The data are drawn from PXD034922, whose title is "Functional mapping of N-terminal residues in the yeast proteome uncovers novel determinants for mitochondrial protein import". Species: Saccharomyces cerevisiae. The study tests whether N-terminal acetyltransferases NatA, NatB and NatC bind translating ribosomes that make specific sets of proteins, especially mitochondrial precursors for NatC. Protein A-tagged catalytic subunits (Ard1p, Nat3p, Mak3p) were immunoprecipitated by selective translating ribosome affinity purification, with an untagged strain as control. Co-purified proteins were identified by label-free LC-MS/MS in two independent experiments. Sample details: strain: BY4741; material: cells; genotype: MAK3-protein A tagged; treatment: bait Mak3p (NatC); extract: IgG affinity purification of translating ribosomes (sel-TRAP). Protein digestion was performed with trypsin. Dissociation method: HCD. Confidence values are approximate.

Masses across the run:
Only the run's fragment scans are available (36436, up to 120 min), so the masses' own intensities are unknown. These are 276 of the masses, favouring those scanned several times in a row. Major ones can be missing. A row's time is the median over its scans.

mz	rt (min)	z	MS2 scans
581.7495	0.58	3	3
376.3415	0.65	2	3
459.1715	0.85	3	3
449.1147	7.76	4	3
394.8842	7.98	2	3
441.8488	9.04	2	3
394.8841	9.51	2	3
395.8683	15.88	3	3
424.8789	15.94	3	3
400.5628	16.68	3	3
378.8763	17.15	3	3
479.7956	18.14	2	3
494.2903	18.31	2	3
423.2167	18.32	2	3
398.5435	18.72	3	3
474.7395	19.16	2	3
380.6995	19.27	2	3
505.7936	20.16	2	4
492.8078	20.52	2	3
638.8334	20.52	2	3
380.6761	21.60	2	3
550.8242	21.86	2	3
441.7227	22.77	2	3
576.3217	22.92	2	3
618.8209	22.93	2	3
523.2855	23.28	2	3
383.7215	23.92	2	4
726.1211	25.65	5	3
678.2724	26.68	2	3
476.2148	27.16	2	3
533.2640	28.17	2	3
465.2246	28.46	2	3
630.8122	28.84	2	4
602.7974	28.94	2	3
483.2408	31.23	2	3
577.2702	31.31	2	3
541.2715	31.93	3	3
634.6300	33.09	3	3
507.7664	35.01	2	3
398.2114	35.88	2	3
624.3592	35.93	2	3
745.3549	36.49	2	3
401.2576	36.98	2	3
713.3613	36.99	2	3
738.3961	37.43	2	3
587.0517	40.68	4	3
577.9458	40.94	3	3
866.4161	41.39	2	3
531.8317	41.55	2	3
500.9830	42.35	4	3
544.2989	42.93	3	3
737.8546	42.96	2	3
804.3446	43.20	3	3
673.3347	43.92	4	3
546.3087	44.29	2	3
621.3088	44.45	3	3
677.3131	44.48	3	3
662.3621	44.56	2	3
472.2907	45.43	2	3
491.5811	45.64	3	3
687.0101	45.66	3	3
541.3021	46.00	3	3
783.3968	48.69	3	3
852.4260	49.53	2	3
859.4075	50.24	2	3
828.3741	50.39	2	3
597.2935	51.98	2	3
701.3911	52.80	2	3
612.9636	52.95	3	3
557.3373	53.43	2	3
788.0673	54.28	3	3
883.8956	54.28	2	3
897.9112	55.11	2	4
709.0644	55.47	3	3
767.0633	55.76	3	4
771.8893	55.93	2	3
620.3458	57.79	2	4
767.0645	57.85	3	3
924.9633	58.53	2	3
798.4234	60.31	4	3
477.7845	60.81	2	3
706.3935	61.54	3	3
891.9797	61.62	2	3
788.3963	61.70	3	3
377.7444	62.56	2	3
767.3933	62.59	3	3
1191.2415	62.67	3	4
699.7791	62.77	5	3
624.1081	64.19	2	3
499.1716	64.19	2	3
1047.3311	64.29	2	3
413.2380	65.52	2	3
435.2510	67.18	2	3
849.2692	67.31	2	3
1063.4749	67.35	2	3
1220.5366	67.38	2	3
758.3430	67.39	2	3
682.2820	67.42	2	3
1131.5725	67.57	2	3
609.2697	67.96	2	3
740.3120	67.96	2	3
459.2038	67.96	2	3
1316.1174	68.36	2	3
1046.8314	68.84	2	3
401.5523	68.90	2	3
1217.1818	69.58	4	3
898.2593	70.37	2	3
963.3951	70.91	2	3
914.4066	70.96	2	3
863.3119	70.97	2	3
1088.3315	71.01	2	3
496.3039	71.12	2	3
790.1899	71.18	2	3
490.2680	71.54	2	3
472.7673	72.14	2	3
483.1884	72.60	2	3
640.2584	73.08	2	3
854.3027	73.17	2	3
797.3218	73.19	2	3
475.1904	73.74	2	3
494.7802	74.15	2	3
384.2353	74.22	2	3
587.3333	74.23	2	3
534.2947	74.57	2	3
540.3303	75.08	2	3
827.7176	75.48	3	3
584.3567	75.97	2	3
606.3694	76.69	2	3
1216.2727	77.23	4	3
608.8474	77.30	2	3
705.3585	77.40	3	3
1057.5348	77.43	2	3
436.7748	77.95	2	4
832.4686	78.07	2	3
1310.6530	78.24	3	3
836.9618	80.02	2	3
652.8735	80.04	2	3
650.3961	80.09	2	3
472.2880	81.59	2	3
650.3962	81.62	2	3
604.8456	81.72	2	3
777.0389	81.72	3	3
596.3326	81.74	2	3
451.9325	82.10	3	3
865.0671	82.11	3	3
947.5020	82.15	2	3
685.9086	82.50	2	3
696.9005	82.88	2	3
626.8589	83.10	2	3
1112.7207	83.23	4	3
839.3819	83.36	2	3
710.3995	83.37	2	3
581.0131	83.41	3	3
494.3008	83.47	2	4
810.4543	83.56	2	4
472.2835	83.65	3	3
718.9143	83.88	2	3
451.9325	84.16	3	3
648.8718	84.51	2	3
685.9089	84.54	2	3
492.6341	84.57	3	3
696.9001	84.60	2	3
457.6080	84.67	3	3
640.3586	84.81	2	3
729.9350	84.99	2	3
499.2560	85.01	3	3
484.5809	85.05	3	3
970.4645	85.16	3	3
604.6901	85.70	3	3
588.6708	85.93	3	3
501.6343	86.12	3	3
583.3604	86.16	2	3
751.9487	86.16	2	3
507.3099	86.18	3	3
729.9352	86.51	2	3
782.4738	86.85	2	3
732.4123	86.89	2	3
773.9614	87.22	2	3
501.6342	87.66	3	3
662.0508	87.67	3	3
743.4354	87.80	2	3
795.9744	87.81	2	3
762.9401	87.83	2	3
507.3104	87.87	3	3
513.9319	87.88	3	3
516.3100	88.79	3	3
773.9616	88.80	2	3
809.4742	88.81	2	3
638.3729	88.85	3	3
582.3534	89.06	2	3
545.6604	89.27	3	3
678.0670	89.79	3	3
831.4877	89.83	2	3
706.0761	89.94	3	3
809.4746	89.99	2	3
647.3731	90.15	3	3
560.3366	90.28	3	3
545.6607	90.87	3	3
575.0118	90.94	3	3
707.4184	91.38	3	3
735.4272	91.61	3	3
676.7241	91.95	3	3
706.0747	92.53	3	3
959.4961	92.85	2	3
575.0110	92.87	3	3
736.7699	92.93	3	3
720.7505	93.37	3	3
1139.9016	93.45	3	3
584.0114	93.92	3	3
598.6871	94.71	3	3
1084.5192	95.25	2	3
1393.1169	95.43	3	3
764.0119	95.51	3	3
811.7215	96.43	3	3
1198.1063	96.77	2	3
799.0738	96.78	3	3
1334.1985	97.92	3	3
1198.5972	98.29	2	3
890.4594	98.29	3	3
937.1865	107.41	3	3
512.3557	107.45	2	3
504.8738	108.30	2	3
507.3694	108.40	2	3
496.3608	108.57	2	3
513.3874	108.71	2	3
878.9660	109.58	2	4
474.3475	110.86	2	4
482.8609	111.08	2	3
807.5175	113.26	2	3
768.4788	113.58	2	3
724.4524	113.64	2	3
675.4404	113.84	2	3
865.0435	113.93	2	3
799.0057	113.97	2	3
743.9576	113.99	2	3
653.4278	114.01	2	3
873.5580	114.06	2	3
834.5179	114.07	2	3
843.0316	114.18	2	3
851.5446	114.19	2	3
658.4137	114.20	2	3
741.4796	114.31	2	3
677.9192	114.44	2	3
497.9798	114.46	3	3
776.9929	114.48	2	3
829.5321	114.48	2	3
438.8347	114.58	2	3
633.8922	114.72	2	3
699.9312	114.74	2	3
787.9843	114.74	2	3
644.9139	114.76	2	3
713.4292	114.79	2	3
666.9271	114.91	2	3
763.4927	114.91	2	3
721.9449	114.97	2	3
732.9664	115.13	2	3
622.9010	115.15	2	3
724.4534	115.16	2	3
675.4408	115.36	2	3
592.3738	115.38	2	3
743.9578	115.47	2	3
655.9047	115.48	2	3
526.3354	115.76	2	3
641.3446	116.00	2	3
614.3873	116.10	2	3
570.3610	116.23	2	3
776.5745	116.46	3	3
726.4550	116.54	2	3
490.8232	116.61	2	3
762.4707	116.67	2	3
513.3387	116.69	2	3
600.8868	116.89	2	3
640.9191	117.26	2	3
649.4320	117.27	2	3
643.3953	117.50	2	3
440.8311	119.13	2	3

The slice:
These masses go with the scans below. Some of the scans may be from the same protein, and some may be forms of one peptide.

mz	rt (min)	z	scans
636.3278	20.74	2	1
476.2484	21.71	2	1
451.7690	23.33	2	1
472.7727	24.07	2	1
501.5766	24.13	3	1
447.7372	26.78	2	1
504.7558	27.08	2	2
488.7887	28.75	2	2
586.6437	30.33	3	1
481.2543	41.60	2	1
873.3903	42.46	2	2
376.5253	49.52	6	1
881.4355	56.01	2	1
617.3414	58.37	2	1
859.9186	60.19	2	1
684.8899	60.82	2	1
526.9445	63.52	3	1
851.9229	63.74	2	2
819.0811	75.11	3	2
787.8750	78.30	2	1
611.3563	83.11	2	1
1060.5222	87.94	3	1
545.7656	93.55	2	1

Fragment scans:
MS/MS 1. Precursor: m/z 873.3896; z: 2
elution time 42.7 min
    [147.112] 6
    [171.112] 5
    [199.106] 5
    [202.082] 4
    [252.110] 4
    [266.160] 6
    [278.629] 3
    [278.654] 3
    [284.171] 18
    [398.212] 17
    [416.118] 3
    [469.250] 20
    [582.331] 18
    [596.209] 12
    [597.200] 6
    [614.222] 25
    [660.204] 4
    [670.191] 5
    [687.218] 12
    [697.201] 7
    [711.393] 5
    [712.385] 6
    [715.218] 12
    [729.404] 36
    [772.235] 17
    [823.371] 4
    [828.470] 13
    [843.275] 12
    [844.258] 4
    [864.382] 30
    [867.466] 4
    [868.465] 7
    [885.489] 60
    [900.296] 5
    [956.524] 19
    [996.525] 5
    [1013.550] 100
Ions assigned: nothing assigned
Suggested sequence: no reliable match

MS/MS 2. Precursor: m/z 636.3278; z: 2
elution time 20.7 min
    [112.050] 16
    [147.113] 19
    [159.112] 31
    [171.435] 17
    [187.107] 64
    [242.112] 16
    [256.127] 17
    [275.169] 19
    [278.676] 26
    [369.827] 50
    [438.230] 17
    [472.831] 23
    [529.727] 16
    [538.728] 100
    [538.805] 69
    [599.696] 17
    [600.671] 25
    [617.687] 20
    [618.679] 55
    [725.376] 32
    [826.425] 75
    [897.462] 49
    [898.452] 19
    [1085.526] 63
Ions assigned:
- y7, 826.425
- b2, 187.107
- y10, 1085.526
- y8, 897.462
- y6, 725.376
- a2, 159.112
- y2, 275.169
- y1, 147.113
- b3-H2O, 256.127
- y3, 438.230
Suggested sequence: VSSTATSSIYQK
Estimated confidence: firm
Protein: Suppressor of yeast profilin deletion (SYP1, P25623)

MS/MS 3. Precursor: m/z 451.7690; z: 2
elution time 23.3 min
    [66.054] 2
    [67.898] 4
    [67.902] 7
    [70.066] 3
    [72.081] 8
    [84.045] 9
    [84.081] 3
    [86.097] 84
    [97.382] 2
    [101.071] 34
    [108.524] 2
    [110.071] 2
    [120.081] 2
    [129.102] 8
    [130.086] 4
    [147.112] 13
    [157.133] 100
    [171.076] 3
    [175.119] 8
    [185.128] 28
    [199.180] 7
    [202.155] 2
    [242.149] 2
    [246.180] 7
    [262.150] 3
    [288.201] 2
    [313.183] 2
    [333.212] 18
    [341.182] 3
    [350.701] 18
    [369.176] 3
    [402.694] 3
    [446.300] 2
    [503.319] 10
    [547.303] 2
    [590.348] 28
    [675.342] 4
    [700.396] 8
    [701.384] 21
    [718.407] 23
Ions assigned:
- a2, 157.133
- immonium L/I, 86.097
- immonium Q, 101.071
- y6, 590.348
- b2, 185.128
- y7, 718.407
- y7-NH3, 701.384
- y3, 333.212
- y7-H2O²⁺, 350.701
- y1, 147.112
- y5, 503.319
- immonium Q-NH3, 84.045
- immonium V, 72.081
- y7-H2O, 700.396
- y1-H2O, 129.102
- y2, 246.180
- y1-NH3, 130.086
- immonium K-NH3, 84.081
- internal-LQ, 242.149
- y4, 446.300
- b3, 313.183
Suggested sequence: ALQSGISVK
Estimated confidence: firm
Protein: ATP-dependent RNA helicase DBP10 (DBP10, Q12389)

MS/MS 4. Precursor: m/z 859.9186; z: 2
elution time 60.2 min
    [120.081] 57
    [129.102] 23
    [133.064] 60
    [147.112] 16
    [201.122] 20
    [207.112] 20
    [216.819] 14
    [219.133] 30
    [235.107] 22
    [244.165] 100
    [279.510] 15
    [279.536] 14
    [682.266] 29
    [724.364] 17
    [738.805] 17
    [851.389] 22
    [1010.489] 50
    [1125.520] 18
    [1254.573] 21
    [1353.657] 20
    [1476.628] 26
Ions assigned:
- immonium F, 120.081
- b9, 1010.489
- y2, 219.133
- prec-NH3²⁺, 851.389
- internal-FS, 235.107
- b11, 1254.573
- internal-FS-CO, 207.112
- b12, 1353.657
- y2-H2O, 201.122
- b10, 1125.520
- b6, 724.364
Suggested sequence: KAM[Oxidation]YTLSAQDEVFSL
Estimated confidence: good
Protein: Small ribosomal subunit protein RACK1 (ASC1, P38011)

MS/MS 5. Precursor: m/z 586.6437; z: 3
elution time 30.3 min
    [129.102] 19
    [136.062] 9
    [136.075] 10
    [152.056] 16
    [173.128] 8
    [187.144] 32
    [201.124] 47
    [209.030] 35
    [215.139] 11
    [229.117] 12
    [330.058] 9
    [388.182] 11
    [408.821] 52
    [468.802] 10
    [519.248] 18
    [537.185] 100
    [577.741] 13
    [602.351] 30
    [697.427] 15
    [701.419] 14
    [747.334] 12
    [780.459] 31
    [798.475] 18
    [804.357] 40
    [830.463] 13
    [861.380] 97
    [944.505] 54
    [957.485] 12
Ions assigned:
- y9, 861.380
- y8, 804.357
- b7-H2O, 780.459
- b7, 798.475
- y4, 519.248
- b6, 697.427
- y7, 747.334
Suggested sequence: KINVELTVGGGGNSQER
Estimated confidence: good
Protein: Nucleolar protein 6 (NOP6, Q07623)

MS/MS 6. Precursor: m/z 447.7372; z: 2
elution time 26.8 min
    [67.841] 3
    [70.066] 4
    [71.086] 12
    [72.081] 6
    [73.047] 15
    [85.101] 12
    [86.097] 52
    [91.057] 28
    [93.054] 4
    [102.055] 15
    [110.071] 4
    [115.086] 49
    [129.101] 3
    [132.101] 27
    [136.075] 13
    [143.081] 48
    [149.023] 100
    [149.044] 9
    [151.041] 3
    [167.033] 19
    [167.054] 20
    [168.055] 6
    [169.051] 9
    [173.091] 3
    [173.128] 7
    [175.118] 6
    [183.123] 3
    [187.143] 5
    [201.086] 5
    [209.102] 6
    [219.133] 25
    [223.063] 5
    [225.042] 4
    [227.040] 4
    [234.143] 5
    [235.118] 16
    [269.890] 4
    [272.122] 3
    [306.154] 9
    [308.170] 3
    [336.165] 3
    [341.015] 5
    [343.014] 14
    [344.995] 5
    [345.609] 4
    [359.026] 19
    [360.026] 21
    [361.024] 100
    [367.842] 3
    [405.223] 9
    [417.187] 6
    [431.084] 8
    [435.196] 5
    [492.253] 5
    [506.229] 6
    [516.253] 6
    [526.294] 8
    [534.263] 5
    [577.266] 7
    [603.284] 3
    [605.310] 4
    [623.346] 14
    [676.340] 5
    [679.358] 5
Ions assigned:
- immonium L/I, 86.097
- a2, 115.086
- b2, 143.081
- y1, 132.101
- y2, 219.133
- immonium E, 102.055
- y6, 623.346
- internal-PHAV, 405.223
- internal-PHA, 306.154
- y5, 526.294
- b6, 577.266
- immonium V, 72.081
- b5, 506.229
- internal-PHAVS, 492.253
- internal-AEPH, 435.196
- b7, 676.340
- immonium H, 110.071
- immonium P, 70.066
- internal-HAV, 308.170
- b3, 272.122
Suggested sequence: AAEPHAVSL
Estimated confidence: firm
Protein: Small ribosomal subunit protein RACK1 (ASC1, P38011)

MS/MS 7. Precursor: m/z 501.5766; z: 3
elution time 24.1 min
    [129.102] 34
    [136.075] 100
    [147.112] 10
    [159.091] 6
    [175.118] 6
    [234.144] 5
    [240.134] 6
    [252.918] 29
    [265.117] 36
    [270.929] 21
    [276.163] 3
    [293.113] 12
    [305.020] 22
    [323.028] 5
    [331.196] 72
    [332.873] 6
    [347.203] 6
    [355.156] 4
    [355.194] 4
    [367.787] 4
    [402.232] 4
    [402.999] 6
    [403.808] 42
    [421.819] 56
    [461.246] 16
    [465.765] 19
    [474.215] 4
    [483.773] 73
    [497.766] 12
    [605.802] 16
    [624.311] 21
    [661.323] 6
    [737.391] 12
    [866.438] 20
Ions assigned:
- immonium Y, 136.075
- a2, 265.117
- y5, 624.311
- y7, 866.438
- y10²⁺, 605.802
- y4, 461.246
- b2, 293.113
- y8²⁺, 497.766
- y6, 737.391
- y3, 347.203
- y11-H2O²⁺, 661.323
- y1, 175.118
- internal-ESEK, 474.215
- y2, 276.163
Suggested sequence: YESEKELYNATR
Estimated confidence: firm
Protein: Non-histone chromosomal protein 6B (NHP6B, P11633)

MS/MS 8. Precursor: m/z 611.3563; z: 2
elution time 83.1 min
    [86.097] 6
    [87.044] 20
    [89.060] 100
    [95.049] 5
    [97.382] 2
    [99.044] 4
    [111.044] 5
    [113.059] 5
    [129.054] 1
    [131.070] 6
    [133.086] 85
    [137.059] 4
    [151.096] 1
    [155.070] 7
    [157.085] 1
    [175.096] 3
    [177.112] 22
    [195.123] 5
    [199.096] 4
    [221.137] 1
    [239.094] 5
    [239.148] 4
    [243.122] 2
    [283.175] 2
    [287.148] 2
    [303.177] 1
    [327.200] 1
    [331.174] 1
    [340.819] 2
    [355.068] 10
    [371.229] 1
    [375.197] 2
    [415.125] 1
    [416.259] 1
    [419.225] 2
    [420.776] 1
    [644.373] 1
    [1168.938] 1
Ions assigned:
- immonium L/I, 86.097
- y3, 416.259
- y2, 303.177
Suggested sequence: NLHNLTLLQR
Estimated confidence: tentative
Protein: Transcription initiation factor TFIID subunit 8 (TAF8, Q03750), if the peptide is right

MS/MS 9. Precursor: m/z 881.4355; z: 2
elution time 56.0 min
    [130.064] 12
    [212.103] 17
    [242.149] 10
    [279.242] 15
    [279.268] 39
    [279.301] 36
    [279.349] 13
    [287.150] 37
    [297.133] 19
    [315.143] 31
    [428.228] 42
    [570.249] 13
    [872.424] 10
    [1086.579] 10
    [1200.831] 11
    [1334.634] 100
Ions assigned:
- y13, 1334.634
- b3, 428.228
- a2, 287.150
- b2, 315.143
- b2-H2O, 297.133
- internal-PN, 212.103
- prec-H2O²⁺, 872.424
Suggested sequence: QWLPNLESVSSSTGEK
Estimated confidence: tentative
Protein: Trafficking protein particle complex II-specific subunit 130 (TRS130, Q03660), if the peptide is right

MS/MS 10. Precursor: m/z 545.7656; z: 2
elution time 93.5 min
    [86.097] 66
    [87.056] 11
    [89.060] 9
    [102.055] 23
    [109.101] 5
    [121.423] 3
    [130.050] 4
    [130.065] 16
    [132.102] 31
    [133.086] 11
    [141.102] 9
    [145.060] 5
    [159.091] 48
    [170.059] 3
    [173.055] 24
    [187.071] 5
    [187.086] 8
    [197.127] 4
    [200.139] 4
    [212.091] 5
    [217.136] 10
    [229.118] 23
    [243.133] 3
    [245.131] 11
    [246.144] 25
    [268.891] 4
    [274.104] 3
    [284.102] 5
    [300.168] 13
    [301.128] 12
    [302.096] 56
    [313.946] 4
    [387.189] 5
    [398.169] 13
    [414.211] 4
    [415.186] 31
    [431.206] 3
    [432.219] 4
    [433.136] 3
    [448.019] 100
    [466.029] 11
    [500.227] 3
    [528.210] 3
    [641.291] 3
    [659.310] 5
Ions assigned:
- immonium L/I, 86.097
- b3, 302.096
- immonium W, 159.091
- b4, 415.186
- y1, 132.102
- y2, 246.144
- b2, 173.055
- y2-NH3, 229.118
- immonium E, 102.055
- internal-LW, 300.168
- internal-WN, 301.128
- immonium N, 87.056
- internal-IM, 245.131
- internal-IM-CO, 217.136
- a2, 145.060
- internal-GE, 187.071
- a4, 387.189
- b6, 659.310
- y3-H2O, 414.211
- y3, 432.219
- a3, 274.104
- b5-H2O, 528.210
- b6-H2O, 641.291
- internal-EI, 243.133
Suggested sequence: DGEIMLWNL
Estimated confidence: firm
Protein: Small ribosomal subunit protein RACK1 (ASC1, P38011)

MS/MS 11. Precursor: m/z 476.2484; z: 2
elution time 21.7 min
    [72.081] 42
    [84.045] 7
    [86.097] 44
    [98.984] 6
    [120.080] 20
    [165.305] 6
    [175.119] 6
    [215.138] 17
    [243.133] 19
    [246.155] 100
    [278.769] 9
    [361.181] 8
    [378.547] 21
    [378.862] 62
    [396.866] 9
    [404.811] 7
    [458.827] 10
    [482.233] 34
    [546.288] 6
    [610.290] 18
Ions assigned:
- immonium L/I, 86.097
- immonium V, 72.081
- y4, 482.233
- b2, 243.133
- y5, 610.290
- a2, 215.138
- immonium E-H2O, 84.045
- y1, 175.119
Suggested sequence: ELVQGSYR
Estimated confidence: firm
Protein: Membrane-anchored lipid-binding protein LAM1 (LAM1, P38851)

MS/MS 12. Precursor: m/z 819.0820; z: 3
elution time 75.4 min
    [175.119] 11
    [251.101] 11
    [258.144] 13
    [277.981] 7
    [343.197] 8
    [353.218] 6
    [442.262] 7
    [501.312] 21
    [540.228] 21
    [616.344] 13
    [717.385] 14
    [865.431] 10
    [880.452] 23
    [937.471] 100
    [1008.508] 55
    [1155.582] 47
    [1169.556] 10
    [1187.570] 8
Ions assigned:
- y8, 937.471
- y9, 1008.508
- y10, 1155.582
- y7, 880.452
- y4, 501.312
- y6, 717.385
- b3, 258.144
- y5, 616.344
- y1, 175.119
- b12-H2O, 1169.556
- b12, 1187.570
- internal-QTL, 343.197
- b5, 442.262
- b4-H2O, 353.218
Suggested sequence: AVSLAWSADGQTLFAGYTDNVIR
Estimated confidence: firm
Protein: Small ribosomal subunit protein RACK1 (ASC1, P38011)

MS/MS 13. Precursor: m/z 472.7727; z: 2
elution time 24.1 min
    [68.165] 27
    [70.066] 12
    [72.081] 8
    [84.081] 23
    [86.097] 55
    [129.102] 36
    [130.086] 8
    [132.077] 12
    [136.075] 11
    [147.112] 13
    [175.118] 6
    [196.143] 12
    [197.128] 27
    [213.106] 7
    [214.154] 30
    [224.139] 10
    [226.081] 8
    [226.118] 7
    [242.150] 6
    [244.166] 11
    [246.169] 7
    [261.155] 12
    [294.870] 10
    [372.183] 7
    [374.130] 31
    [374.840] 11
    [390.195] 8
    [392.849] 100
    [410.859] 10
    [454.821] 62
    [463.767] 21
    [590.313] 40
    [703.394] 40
Ions assigned:
- immonium L/I, 86.097
- y6, 703.394
- y5, 590.313
- y1-H2O, 129.102
- a2, 214.154
- immonium K-NH3, 84.081
- prec-H2O²⁺, 463.767
- y1, 147.112
- y2, 261.155
- b2-H2O, 224.139
- y3, 390.195
- y1-NH3, 130.086
- immonium V, 72.081
- y3-H2O, 372.183
- b2, 242.150
Suggested sequence: QILTVENK
Estimated confidence: firm
Protein: Structural maintenance of chromosomes protein 1 (SMC1, P32908)

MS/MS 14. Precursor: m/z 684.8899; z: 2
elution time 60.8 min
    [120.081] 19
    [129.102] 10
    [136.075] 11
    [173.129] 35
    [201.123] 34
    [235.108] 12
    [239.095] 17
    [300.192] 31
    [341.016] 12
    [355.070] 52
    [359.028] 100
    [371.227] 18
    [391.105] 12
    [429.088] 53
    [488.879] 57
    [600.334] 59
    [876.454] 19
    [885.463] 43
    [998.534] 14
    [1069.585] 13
Ions assigned:
- y5, 600.334
- y8, 885.463
- a2, 173.129
- b2, 201.123
- b3, 300.192
- b4, 371.227
- y10, 1069.585
- y1-H2O, 129.102
Suggested sequence: SLVALGIDPQDLK
Estimated confidence: good
Protein: Cell division control protein 53 (CDC53, Q12018)

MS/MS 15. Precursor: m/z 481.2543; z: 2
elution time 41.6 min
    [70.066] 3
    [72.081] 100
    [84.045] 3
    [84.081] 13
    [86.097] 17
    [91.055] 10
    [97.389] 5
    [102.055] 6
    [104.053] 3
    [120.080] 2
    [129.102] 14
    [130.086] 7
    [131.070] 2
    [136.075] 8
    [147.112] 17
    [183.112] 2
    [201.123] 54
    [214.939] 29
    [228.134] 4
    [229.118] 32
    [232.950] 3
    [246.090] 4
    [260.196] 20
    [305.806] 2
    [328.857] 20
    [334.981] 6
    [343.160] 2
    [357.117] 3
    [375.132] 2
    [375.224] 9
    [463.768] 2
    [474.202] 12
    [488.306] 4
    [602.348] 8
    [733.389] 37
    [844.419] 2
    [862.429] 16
Ions assigned:
- immonium V, 72.081
- a2, 201.123
- y6, 733.389
- b2, 229.118
- y2, 260.196
- y1, 147.112
- immonium L/I, 86.097
- y7, 862.429
- y1-H2O, 129.102
- immonium K-NH3, 84.081
- b4, 474.202
- y3, 375.224
- y5, 602.348
- y1-NH3, 130.086
- immonium E, 102.055
- internal-MN, 246.090
- internal-NL, 228.134
- y4, 488.306
- immonium M, 104.053
- immonium E-H2O, 84.045
- internal-NLD, 343.160
- y7-H2O, 844.419
- internal-EMN, 375.132
Suggested sequence: VEMNLDLK
Estimated confidence: firm
Protein: ATP-dependent RNA helicase DBP10 (DBP10, Q12389)

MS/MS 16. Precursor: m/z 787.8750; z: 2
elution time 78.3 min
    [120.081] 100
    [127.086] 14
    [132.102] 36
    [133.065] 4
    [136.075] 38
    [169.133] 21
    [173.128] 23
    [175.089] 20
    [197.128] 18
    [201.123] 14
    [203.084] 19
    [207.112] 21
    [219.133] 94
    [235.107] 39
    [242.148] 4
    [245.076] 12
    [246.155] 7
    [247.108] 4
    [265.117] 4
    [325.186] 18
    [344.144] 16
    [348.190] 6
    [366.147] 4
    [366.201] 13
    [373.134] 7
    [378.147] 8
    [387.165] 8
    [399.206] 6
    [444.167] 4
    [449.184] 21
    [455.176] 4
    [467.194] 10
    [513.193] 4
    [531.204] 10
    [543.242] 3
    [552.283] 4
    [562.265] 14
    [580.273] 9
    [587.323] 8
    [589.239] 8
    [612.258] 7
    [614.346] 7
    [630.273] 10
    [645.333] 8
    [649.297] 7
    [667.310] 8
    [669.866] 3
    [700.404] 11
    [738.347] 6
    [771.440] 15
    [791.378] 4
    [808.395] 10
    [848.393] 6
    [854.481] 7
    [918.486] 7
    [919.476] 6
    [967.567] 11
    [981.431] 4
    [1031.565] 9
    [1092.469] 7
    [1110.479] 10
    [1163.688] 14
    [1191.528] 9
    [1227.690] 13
Against scan 4, the neutral mass is about 144.09 Da lighter. The peaks in common include scan 4's y2. Moved by the same mass: scan 4's b6 to 580.273 (b5 here), b10 to 981.431 (b9 here), b11 to 1110.479 (b10 here).
Ions assigned:
- immonium F, 120.081
- y2, 219.133
- internal-FS, 235.107
- immonium Y, 136.075
- y1, 132.102
- internal-FS-CO, 207.112
- b4-H2O, 449.184
- a2, 175.089
- b2, 203.084
- internal-DEV, 344.144
- b5-H2O, 562.265
- y2-H2O, 201.123
- y3, 366.201
- internal-DE, 245.076
- b10, 1110.479
- b4, 467.194
- b5, 580.273
- b11-H2O, 1191.528
- b6, 667.310
- internal-QDE, 373.134
- b10-H2O, 1092.469
- b6-H2O, 649.297
- b7, 738.347
- y3-H2O, 348.190
- b8-H2O, 848.393
- internal-YT-H2O, 247.108
- b9, 981.431
- a5, 552.283
- b3, 366.147
- internal-YT, 265.117
Suggested sequence: AMYTLSAQDEVFSL
Estimated confidence: firm
Protein: Small ribosomal subunit protein RACK1 (ASC1, P38011)

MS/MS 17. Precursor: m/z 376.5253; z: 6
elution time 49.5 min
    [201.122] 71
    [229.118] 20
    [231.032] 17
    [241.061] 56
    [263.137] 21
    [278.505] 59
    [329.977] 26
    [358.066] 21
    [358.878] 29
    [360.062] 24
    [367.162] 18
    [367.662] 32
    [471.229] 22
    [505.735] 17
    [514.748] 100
Ions assigned: nothing assigned
Suggested sequence: no peptide assigned

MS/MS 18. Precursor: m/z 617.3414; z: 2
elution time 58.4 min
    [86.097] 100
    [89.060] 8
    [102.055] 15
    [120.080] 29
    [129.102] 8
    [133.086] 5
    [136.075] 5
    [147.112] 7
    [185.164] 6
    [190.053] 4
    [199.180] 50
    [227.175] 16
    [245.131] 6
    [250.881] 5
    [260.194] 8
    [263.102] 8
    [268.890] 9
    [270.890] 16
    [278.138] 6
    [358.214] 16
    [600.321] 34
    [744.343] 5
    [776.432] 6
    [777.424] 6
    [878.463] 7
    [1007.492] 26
Ions assigned:
- immonium L/I, 86.097
- a2, 199.180
- immonium F, 120.080
- y9, 1007.492
- b2, 227.175
- immonium E, 102.055
- internal-DF, 263.102
- y2, 260.194
- y1-H2O, 129.102
- y8, 878.463
- y1, 147.112
Suggested sequence: ILEDDFAVALK
Estimated confidence: fair
Protein: Cell division control protein 53 (CDC53, Q12018), if the peptide is right

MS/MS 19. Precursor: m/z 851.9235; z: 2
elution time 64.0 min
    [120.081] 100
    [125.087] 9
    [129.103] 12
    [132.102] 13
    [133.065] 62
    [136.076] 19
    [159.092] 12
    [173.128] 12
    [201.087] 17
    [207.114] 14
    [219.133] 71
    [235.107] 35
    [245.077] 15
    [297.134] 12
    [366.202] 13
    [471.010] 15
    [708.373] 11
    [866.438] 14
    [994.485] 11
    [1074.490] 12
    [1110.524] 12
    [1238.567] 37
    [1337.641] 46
Relative to scan 4, this peptide measures about 15.99 Da lighter. Shared peaks include scan 4's y2. Moved by the same mass: that scan's b6 to 708.373, b9 to 994.485, b11 to 1238.567, b12 to 1337.641.
Ions assigned:
- immonium F, 120.081
- y2, 219.133
- b12, 1337.641
- b11, 1238.567
- internal-FS, 235.107
- immonium Y, 136.076
- internal-DE, 245.077
- internal-FS-CO, 207.114
- b8, 866.438
- y1, 132.102
- y3, 366.202
- b6, 708.373
- b9, 994.485
Suggested sequence: KAMYTLSAQDEVFSL
Estimated confidence: firm
Protein: Small ribosomal subunit protein RACK1 (ASC1, P38011)

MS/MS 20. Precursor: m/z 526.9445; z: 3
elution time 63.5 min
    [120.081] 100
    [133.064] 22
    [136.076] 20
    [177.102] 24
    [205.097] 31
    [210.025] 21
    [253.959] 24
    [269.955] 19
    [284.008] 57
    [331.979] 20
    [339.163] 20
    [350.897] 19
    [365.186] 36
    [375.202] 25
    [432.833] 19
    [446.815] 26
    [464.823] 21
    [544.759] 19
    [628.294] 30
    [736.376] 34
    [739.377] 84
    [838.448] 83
Ions assigned:
- immonium F, 120.081
- y6, 739.377
- y7, 838.448
- y3, 365.186
- b6, 628.294
- internal-VFQ, 375.202
Suggested sequence: VEDGNILVFQVSMK
Estimated confidence: good
Protein: Large ribosomal subunit protein uL23 (RPL25, P04456)

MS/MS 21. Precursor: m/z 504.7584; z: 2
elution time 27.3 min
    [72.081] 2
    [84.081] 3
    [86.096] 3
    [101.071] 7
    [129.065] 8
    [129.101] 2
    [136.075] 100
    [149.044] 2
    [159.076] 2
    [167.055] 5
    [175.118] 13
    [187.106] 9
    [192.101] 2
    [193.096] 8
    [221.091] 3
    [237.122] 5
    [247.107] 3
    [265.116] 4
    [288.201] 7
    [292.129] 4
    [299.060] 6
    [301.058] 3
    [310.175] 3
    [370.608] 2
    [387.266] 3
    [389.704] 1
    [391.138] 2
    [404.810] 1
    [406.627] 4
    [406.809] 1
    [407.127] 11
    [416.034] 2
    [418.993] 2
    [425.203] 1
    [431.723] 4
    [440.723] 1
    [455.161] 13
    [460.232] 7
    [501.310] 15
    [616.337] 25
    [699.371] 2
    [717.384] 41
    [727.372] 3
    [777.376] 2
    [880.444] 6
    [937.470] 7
Against scan 12, the neutral mass is about 1446.72 Da lighter. Recurring here: that scan's y1, y4, y5, y6, y7 and y8.
Ions assigned:
- immonium Y, 136.075
- y6, 717.384
- y5, 616.337
- y4, 501.310
- y1, 175.118
- internal-GY-CO, 193.096
- b2, 129.065
- y8-H2O²⁺, 460.232
- y8, 937.470
- y2, 288.201
- a2, 101.071
- y7, 880.444
- internal-YT-CO, 237.122
- b3, 292.129
- internal-YT, 265.116
- y7-H2O²⁺, 431.723
- y3, 387.266
- immonium L/I, 86.096
- internal-YT-H2O, 247.107
- internal-GY, 221.091
- immonium V, 72.081
- y6-H2O, 699.371
- y7²⁺, 440.723
Suggested sequence: AGYTDNVIR
Estimated confidence: firm
Protein: Small ribosomal subunit protein RACK1 (ASC1, P38011)

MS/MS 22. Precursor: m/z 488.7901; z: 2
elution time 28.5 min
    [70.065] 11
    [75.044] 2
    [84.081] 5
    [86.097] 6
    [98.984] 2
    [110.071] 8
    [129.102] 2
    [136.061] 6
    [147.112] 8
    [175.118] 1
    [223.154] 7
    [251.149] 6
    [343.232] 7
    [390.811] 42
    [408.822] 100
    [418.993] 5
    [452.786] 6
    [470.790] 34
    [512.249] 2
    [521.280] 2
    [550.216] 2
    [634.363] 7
Ions assigned: nothing assigned
Suggested sequence: unknown

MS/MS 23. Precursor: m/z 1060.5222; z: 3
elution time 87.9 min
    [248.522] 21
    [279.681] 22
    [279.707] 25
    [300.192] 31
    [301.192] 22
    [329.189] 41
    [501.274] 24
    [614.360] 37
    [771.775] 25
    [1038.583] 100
Ions assigned:
- y10, 1038.583
- y3, 329.189
- y6, 614.360
- b3, 300.192
- y5, 501.274
Suggested sequence: SVLLTGGDSLEEQFGMMMTNPDVIIATPGR
Estimated confidence: tentative
Protein: ATP-dependent RNA helicase DBP10 (DBP10, Q12389), if the peptide is right

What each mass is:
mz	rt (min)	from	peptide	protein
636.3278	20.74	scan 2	VSSTATSSIYQK	SYP1
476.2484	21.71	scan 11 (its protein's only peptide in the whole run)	ELVQGSYR	LAM1 (rests on one peptide)
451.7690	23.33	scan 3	ALQSGISVK	DBP10
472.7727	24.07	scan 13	QILTVENK	SMC1
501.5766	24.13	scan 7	YESEKELYNATR	NHP6B
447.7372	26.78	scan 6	AAEPHAVSL	ASC1
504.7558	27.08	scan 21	AGYTDNVIR	ASC1
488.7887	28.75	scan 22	not assigned	-
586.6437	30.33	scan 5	KINVELTVGGGGNSQER	NOP6
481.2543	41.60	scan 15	VEMNLDLK	DBP10
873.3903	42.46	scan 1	not assigned	-
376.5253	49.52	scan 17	not assigned	-
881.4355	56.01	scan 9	QWLPNLESVSSSTGEK (uncertain)	TRS130, if the peptide is right
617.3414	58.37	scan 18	ILEDDFAVALK (uncertain)	CDC53, if the peptide is right
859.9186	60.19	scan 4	KAM[Oxidation]YTLSAQDEVFSL	ASC1
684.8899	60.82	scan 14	SLVALGIDPQDLK	CDC53
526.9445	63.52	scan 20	VEDGNILVFQVSMK	RPL25
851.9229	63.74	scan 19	KAMYTLSAQDEVFSL	ASC1
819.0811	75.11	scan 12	AVSLAWSADGQTLFAGYTDNVIR	ASC1
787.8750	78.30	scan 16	AMYTLSAQDEVFSL	ASC1
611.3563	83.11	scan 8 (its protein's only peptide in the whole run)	NLHNLTLLQR (uncertain)	TAF8, if the peptide is right (rests on one peptide)
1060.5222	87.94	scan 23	SVLLTGGDSLEEQFGMMMTNPDVIIATPGR (uncertain)	DBP10, if the peptide is right
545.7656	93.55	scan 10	DGEIMLWNL	ASC1

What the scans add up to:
- Scans 3 and 15: 2 peptides of ATP-dependent RNA helicase DBP10 (DBP10, Q12389). These scans cover residues 273-280 and 946-954 of its 995 residues. Scan 23 may belong here too.
- Scans 4, 6, 10, 12, 16, 19 and 21: 6 peptides of Small ribosomal subunit protein RACK1 (ASC1, P38011). These scans cover residues 217-225, 229-243 and 284-311 of its 319 residues.